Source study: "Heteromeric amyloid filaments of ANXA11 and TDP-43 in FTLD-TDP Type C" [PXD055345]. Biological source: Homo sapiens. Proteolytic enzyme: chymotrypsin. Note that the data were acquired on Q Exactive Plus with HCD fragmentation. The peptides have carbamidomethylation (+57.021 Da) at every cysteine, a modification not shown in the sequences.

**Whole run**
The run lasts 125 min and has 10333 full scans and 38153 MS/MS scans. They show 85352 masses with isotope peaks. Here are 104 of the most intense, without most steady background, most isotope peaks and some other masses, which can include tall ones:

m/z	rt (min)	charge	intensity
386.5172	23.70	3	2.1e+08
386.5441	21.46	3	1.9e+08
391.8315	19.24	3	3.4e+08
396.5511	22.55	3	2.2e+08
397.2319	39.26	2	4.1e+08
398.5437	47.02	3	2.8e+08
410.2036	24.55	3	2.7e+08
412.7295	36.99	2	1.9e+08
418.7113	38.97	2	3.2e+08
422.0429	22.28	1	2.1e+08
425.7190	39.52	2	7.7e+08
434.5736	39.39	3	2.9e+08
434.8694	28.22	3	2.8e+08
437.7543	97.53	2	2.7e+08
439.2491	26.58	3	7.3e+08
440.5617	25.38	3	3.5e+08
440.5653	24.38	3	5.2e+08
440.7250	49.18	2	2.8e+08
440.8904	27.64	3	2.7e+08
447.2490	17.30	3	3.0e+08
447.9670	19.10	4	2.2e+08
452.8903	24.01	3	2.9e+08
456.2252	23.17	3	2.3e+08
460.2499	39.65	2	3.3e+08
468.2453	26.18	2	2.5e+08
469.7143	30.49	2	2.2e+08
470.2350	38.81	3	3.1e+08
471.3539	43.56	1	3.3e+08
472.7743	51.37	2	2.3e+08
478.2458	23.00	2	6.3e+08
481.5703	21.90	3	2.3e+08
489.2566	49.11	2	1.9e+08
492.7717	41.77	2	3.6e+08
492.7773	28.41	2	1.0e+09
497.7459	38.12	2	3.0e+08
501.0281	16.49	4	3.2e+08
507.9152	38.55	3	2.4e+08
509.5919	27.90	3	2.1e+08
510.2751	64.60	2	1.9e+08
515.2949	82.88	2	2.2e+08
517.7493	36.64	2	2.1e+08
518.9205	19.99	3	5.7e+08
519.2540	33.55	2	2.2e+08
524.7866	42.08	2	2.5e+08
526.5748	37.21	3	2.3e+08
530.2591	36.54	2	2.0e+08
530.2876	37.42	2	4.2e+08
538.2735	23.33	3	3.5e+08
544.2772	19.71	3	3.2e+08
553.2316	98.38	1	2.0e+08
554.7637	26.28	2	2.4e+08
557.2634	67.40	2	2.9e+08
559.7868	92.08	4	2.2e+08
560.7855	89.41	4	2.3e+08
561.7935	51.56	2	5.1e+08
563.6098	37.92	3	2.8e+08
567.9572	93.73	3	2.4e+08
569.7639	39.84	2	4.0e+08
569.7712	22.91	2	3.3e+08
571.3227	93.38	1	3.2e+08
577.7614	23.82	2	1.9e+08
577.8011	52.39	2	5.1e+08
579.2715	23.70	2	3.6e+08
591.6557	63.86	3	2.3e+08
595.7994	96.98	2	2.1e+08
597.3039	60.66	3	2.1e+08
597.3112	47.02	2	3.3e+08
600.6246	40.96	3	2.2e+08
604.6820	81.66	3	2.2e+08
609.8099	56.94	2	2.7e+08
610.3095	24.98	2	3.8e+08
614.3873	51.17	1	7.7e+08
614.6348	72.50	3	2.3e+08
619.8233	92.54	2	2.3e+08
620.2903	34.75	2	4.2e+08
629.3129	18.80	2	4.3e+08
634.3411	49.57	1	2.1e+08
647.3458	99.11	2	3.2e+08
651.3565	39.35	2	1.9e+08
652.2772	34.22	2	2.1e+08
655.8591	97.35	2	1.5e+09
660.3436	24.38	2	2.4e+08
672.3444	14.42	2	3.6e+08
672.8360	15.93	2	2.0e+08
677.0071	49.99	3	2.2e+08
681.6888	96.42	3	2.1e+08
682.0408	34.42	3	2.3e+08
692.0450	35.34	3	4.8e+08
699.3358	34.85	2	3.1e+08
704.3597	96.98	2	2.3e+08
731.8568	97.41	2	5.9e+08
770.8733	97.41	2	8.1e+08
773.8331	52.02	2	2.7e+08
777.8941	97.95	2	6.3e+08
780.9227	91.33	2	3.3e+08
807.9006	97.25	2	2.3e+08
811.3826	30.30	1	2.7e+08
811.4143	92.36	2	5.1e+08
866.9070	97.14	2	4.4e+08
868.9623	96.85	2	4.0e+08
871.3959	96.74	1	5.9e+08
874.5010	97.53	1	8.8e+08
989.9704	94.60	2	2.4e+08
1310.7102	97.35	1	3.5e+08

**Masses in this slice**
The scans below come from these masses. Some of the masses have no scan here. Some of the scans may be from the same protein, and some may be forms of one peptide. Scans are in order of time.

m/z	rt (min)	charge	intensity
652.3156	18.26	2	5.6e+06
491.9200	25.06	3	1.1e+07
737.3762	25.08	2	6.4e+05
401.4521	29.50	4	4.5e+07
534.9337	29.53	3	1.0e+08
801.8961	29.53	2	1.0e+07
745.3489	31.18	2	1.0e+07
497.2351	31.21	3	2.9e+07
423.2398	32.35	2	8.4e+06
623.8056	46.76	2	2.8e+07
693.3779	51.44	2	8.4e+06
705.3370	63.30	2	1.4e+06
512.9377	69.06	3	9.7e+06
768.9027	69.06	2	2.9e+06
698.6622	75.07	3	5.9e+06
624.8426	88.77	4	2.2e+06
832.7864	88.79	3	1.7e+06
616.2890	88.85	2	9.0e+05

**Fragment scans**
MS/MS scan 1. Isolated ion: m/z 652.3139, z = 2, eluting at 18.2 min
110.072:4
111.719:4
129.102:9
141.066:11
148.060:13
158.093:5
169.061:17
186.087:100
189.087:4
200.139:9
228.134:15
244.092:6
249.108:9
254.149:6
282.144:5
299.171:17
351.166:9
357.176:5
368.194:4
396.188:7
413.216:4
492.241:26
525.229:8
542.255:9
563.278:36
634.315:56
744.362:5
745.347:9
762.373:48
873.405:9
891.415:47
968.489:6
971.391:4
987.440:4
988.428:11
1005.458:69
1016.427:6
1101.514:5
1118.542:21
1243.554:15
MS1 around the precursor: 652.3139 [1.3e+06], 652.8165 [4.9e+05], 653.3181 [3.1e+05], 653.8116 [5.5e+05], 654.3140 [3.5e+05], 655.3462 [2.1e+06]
Match: ANLNEQAARSTE
Probability correct: 99%
Other contenders: none
From: Alpha-internexin (INA, Q16352)
Explained peaks:
y1	148.060
a2	158.093
b2-NH3	169.061
b2	186.087
int(ST)	189.087
int(NL-CO)	200.139
int(NL)	228.134
int(NE)	244.092
y2	249.108
b3-NH3	282.144
b3	299.171
int(LNE)	357.176
b4-NH3	396.188
b4	413.216
y4	492.241
b5-NH3	525.229
b5	542.255
y5	563.278
y6	634.315
y7-H2O	744.362
y7-NH3	745.347
y7	762.373
y8-H2O	873.405
y8	891.415
b9	968.489
y9-H2O	987.440
y9-NH3	988.428
y9	1005.458
y10-NH3	1101.514
y10	1118.542

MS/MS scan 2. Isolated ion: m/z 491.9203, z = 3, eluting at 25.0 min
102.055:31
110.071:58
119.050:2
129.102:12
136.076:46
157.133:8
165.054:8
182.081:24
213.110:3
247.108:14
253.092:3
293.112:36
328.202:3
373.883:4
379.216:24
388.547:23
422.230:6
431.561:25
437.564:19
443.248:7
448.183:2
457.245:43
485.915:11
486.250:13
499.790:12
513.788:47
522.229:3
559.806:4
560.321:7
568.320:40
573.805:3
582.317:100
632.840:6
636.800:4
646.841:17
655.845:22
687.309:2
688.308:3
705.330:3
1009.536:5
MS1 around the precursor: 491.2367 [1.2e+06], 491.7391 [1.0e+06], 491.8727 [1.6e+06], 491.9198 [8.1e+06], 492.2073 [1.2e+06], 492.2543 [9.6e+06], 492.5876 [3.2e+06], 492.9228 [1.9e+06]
Match: AIRASREEIHEY
Probability correct: 90%
Other contenders: none
From: Alpha-internexin (INA, Q16352)
Explained peaks:
Imm-E	102.055
Imm-H	110.071
Imm-Y	136.076
a2	157.133
y1	182.081
y2-H2O	293.112
b6++	328.202
y3	448.183
b8++	457.245
precursor-H2O+++	485.915
precursor-H2O+++ 13C	486.250
b9++	513.788
b10-NH3++	573.805
b10++	582.317
y10-NH3++	636.800
b11++	646.841
b9-NH3	1009.536

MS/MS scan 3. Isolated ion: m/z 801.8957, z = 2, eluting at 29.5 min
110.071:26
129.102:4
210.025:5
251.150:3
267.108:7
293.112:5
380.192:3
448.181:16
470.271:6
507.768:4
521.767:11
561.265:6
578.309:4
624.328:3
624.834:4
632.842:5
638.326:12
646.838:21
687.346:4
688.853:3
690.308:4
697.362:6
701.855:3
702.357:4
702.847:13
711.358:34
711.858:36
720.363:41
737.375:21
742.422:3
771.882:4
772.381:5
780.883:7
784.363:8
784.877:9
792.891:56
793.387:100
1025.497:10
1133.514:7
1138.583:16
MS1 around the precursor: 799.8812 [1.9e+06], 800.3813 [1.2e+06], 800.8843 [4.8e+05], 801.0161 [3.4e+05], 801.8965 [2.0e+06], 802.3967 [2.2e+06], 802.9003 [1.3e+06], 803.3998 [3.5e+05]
Compared with scan 2, the neutral mass is about 129.04 Da heavier. Recurring here: that scan's y3. Shifted by that mass, divided by the ion's charge: that scan's b8++ to 521.767 (b9++ here), b9++ to 578.309 (b10++ here), b10++ to 646.838 (b11++ here), b11++ to 711.358 (b12++ here).
Match: EAIRASREEIHEY
Probability correct: 99%
Other contenders: none
From: Alpha-internexin (INA, Q16352)
Explained peaks:
Imm-H	110.071
int(IH)	251.150
int(HE)	267.108
y2-H2O	293.112
int(EIH)	380.192
y3	448.181
b4	470.271
b9++	521.767
y4	561.265
b10++	578.309
b11-NH3++	638.326
b11++	646.838
y5	690.308
y11++	701.855
b12-H2O++	702.357
b12-NH3++	702.847
b12++	711.358
b12++ 13C	711.858
y12++	737.375
precursor-H2O++	792.891
precursor-NH3++	793.387
b9-NH3	1025.497
y9	1133.514
b10-NH3	1138.583

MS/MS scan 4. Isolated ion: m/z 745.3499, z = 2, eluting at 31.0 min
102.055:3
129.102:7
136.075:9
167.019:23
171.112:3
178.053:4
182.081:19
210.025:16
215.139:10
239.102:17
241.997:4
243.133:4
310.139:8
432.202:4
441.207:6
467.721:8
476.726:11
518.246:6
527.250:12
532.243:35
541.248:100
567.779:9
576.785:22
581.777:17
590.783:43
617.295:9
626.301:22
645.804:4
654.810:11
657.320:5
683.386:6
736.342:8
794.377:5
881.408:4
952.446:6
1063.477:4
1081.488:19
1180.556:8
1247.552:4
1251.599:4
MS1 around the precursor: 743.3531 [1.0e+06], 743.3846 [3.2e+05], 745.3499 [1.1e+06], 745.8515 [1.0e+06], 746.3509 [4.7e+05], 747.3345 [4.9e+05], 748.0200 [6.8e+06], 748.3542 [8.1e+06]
Match: ELEERHSAEVAGY
Probability correct: 99%
Other contenders: none
From: Alpha-internexin (INA, Q16352)
Explained peaks:
a1	102.055
Imm-Y	136.075
int(VA)	171.112
y1	182.081
a2	215.139
y2	239.102
b2	243.133
y3	310.139
b7-H2O++	432.202
b7++	441.207
b8-H2O++	467.721
b8++	476.726
b9-H2O++	532.243
b9++	541.248
b10-H2O++	581.777
b10++	590.783
b11-H2O++	617.295
b11++	626.301
b12-H2O++	645.804
b12++	654.810
b5	657.320
precursor-H2O++	736.342
b6	794.377
b7	881.408
b8	952.446
b9-H2O	1063.477
b9	1081.488
b10	1180.556
y11	1247.552
b11	1251.599

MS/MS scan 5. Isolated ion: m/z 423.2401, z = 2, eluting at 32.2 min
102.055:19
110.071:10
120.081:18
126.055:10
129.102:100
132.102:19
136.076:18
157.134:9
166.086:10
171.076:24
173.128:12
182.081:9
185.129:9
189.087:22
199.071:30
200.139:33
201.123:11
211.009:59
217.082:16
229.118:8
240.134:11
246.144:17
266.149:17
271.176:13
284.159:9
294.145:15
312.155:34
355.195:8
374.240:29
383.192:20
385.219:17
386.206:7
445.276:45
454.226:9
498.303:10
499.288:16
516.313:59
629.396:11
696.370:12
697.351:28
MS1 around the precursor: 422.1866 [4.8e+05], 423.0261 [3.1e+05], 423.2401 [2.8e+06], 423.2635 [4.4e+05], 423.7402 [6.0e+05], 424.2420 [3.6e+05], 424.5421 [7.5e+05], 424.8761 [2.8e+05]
Match: ESLAAKNL
Probability correct: 98%
Other contenders: none
From: Alpha-internexin (INA, Q16352) (or a close relative)
Explained peaks:
a1	102.055
y1	132.102
int(LA-CO)	157.134
int(SL-CO)	173.128
int(LA)	185.129
a2	189.087
b2-H2O	199.071
int(AK)	200.139
int(SL)	201.123
b2	217.082
y2-NH3	229.118
y2	246.144
int(AAK)	271.176
b3-H2O	312.155
y3	374.240
b4-H2O	383.192
int(AAKN)	385.219
y4	445.276
b5-H2O	454.226
y5-NH3	499.288
y5	516.313
y6	629.396
b7-H2O	696.370
b7-NH3	697.351

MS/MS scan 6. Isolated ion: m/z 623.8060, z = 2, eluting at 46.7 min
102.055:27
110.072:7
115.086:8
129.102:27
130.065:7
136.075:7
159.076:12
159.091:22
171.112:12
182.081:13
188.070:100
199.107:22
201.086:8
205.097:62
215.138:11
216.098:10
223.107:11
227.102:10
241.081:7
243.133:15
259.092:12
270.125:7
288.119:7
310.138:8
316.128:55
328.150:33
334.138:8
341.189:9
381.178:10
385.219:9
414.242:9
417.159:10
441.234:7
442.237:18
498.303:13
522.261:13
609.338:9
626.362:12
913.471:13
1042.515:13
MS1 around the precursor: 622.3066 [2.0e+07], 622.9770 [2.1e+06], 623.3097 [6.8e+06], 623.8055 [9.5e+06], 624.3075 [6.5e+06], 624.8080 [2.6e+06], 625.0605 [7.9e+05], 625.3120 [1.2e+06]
Match: AAKNLQSAEEW
Probability correct: 99%
Other contenders: none
From: Alpha-internexin (INA, Q16352)
Explained peaks:
Imm-E	102.055
a2	115.086
Imm-W	159.091
y1	205.097
int(SAE)	288.119
y2-H2O	316.128
y2	334.138
b4	385.219
int(SAEE)	417.159
b5	498.303
b6-NH3	609.338
b6	626.362
b9	913.471
b10	1042.515

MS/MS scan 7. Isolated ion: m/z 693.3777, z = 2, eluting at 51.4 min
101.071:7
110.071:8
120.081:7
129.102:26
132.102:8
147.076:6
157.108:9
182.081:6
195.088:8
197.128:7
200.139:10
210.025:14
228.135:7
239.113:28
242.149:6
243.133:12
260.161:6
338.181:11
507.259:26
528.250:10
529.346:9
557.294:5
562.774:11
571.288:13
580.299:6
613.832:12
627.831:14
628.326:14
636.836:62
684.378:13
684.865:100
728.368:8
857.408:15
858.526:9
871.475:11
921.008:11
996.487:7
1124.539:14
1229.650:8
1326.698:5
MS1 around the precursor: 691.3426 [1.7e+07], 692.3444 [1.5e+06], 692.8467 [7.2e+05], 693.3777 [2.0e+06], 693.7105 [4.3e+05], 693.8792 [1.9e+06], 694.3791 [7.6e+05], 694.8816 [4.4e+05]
Match: RGANESLERQIL
Probability correct: 99%
Other contenders: none
From: Alpha-internexin (INA, Q16352)
Explained peaks:
Imm-Q	101.071
y1	132.102
int(QI)	242.149
int(LE)	243.133
b9++	507.259
b5	528.250
y4	529.346
b10-NH3++	562.774
b10++	571.288
b11++	627.831
precursor-H2O++	684.378
precursor-NH3++	684.865
b7	728.368
b8	857.408
b9-NH3	996.487
b10-NH3	1124.539
y11	1229.650

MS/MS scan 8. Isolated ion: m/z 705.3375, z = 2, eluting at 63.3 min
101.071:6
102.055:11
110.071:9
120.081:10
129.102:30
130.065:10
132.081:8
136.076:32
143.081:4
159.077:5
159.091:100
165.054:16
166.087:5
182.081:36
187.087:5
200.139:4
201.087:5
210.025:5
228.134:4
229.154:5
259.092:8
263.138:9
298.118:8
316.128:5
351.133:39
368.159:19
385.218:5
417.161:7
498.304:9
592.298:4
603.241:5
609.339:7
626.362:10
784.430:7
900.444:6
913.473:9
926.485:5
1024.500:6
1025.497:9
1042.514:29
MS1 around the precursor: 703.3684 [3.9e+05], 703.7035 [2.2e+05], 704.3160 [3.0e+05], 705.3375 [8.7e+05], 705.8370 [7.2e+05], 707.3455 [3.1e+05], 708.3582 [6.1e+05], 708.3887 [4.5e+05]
Against scan 6, this peptide measures about 163.06 Da heavier. Recurring here: that scan's b4, b5, b6, b9 and b10. Shifted by that mass: that scan's y1 to 368.159 (y2 here).
Match: AAKNLQSAEEWY
Probability correct: 99%
Other contenders: none
From: Alpha-internexin (INA, Q16352)
Explained peaks:
Imm-Q	101.071
Imm-E	102.055
Imm-Y	136.076
b2	143.081
int(SA)	159.077
Imm-W	159.091
y1	182.081
int(AK)	200.139
int(AE)	201.087
int(NL)	228.134
int(EE)	259.092
int(EW-H2O)	298.118
int(EW)	316.128
y2	368.159
b4	385.218
int(SAEE)	417.161
b5	498.304
b6-NH3	609.339
b6	626.362
b8	784.430
b9	913.473
b10-H2O	1024.500
b10-NH3	1025.497
b10	1042.514

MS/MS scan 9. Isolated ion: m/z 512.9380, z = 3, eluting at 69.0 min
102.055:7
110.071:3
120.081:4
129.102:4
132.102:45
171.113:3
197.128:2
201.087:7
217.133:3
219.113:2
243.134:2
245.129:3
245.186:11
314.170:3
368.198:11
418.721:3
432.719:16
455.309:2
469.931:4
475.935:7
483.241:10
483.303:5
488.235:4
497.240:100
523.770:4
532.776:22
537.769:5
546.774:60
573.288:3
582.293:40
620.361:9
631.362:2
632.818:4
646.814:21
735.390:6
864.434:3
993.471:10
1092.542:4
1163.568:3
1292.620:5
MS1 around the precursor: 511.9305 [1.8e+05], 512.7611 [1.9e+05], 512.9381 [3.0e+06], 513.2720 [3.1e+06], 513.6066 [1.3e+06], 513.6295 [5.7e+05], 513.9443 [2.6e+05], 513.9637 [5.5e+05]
Match: VRQVHDEEVAELL
Probability correct: 99%
Other contenders: none
From: Alpha-internexin (INA, Q16352)
Explained peaks:
Imm-E	102.055
Imm-H	110.071
b2-NH3++	120.081
y1	132.102
int(VA)	171.113
int(AE)	201.087
int(EL)	243.134
y2	245.186
int(AEL)	314.170
b6++	368.198
b7++	432.719
a4	455.309
b4	483.303
b8-H2O++	488.235
b8++	497.240
b9-H2O++	537.769
b9++	546.774
b10-H2O++	573.288
b10++	582.293
b5	620.361
b11++	646.814
b6	735.390
b7	864.434
b8	993.471
b9	1092.542
b10	1163.568
b11	1292.620

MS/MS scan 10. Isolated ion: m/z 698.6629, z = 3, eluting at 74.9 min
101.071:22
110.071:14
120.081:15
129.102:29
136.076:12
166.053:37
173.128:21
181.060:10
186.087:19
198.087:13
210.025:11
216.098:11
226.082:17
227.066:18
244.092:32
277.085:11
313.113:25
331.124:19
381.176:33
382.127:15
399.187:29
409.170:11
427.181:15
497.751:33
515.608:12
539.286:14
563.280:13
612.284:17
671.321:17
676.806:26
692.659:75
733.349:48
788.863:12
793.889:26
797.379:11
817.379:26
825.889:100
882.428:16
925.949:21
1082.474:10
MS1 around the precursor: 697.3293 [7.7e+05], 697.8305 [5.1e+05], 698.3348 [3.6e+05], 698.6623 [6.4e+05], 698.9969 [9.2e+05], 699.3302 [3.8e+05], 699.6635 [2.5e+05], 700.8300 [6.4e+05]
Match: QDSIGQLENDLRNTKSEM(ox)
Probability correct: 99%
Other contenders: none
From: Alpha-internexin (INA, Q16352)
Explained peaks:
a1	101.071
y1	166.053
int(GQ)	186.087
a2	216.098
b2-H2O	226.082
b2-NH3	227.066
b2	244.092
y2-H2O	277.085
b3-H2O	313.113
b3	331.124
y3	382.127
b4-NH3	427.181
y8++	497.751
y10++	612.284
y11++	676.806
precursor-H2O+++	692.659
y12++	733.349
y13-NH3++	788.863
y14-CH4SO++	793.889
y13++	797.379
y14-NH3++	817.379
y14++	825.889
y15++	882.428
y16++	925.949
b10-H2O	1082.474

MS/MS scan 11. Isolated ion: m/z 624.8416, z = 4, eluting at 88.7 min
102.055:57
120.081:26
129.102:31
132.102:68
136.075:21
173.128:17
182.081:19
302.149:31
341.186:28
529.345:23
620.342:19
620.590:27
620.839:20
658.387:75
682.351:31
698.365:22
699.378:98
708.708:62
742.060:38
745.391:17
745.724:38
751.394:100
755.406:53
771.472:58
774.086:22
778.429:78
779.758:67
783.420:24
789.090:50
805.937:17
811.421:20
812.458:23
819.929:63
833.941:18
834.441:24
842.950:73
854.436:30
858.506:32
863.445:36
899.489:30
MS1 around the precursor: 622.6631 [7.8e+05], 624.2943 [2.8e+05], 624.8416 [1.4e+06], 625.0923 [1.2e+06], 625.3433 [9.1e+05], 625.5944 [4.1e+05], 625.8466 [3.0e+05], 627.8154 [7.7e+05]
Match: QARTIEIEGLRGANESLERQIL
Probability correct: 99%
Other contenders: none
From: Alpha-internexin (INA, Q16352)
Explained peaks:
Imm-E	102.055
y1	132.102
b6-H2O++	341.186
y4	529.345
precursor-H2O++++	620.342
precursor-NH3++++	620.590
precursor-NH3++++ 13C	620.839
y5	658.387
b6-NH3	682.351
b6	699.378
b19+++	708.708
b20+++	751.394
b14++	755.406
y6	771.472
y14++	778.429
b21+++	789.090
b15-NH3++	811.421
b7	812.458
b15++	819.929
y15-H2O++	833.941
y15-NH3++	834.441
y15++	842.950
b16-H2O++	854.436
y7	858.506
b16++	863.445
y16++	899.489

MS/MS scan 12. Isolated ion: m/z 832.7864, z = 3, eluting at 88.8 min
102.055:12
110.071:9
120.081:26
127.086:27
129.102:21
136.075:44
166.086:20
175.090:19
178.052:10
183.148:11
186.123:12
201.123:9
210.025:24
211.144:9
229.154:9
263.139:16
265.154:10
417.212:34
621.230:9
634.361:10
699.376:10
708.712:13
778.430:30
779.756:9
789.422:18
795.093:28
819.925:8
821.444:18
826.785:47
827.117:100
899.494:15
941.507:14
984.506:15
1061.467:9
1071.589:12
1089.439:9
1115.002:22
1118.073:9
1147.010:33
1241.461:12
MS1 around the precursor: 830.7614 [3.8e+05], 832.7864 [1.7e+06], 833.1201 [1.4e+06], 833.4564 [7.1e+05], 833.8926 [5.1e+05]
Same neutral mass as scan 11, in a different charge state and at about the same time. The peaks in common include that scan's b6, b15++, y14++ and y16++.
Match: QARTIEIEGLRGANESLERQIL
Probability correct: 60%
Other contenders: something unlisted (confidence 40%)
From: Alpha-internexin (INA, Q16352), if the peptide is right
Explained peaks:
Imm-E	102.055
b11++	634.361
b6	699.376
y14++	778.430
b15++	819.925
precursor-H2O+++	826.785
precursor-NH3+++	827.117
y16++	899.494
b8	941.507
b18++	984.506
b20-NH3++	1118.073

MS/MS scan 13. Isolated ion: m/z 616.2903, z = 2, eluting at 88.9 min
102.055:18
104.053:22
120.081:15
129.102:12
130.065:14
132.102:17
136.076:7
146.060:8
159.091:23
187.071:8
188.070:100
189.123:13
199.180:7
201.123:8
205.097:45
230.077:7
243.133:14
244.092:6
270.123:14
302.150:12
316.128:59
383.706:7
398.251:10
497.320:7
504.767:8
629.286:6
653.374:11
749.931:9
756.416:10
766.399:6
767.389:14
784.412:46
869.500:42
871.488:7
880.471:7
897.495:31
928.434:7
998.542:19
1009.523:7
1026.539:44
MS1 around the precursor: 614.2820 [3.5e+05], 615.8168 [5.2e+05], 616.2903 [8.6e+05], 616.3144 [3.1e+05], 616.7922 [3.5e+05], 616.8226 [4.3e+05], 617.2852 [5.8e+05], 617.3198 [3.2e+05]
Match: QDSIGQLENDL
Probability correct: 35%
Other contenders: something unlisted (confidence 65%)
From: Alpha-internexin (INA, Q16352), if the peptide is right
Explained peaks:
Imm-E	102.055
y1	132.102
b2	244.092
b6	629.286

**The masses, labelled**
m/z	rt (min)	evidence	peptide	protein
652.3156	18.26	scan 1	ANLNEQAARSTE	INA
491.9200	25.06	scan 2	AIRASREEIHEY	INA
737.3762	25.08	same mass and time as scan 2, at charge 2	AIRASREEIHEY	INA
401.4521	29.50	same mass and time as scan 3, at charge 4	EAIRASREEIHEY	INA
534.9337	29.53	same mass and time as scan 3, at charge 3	EAIRASREEIHEY	INA
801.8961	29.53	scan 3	EAIRASREEIHEY	INA
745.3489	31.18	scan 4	ELEERHSAEVAGY	INA
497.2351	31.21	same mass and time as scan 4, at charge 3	ELEERHSAEVAGY	INA
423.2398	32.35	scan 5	ESLAAKNL	INA (or a close relative)
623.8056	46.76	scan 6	AAKNLQSAEEW	INA
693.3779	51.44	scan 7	RGANESLERQIL	INA
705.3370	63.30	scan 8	AAKNLQSAEEWY	INA
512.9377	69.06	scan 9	VRQVHDEEVAELL	INA
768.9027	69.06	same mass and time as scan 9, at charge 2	VRQVHDEEVAELL	INA
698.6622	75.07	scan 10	QDSIGQLENDLRNTKSEM(ox)	INA
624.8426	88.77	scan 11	QARTIEIEGLRGANESLERQIL	INA
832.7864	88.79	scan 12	QARTIEIEGLRGANESLERQIL (uncertain)	INA, if the peptide is right
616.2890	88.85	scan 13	QDSIGQLENDL (only a guess)	INA, if the peptide is right

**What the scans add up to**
- Scans 1, 2, 3, 4, 5, 6, 7, 8, 9, 10 and 11: 11 peptides of Alpha-internexin (INA, Q16352). These scans cover residues 227-239, 273-287, 292-315 and 320-372 of its 499 residues. 1 of the peptides could also come from a close relative. Scans 12 and 13 may belong here too.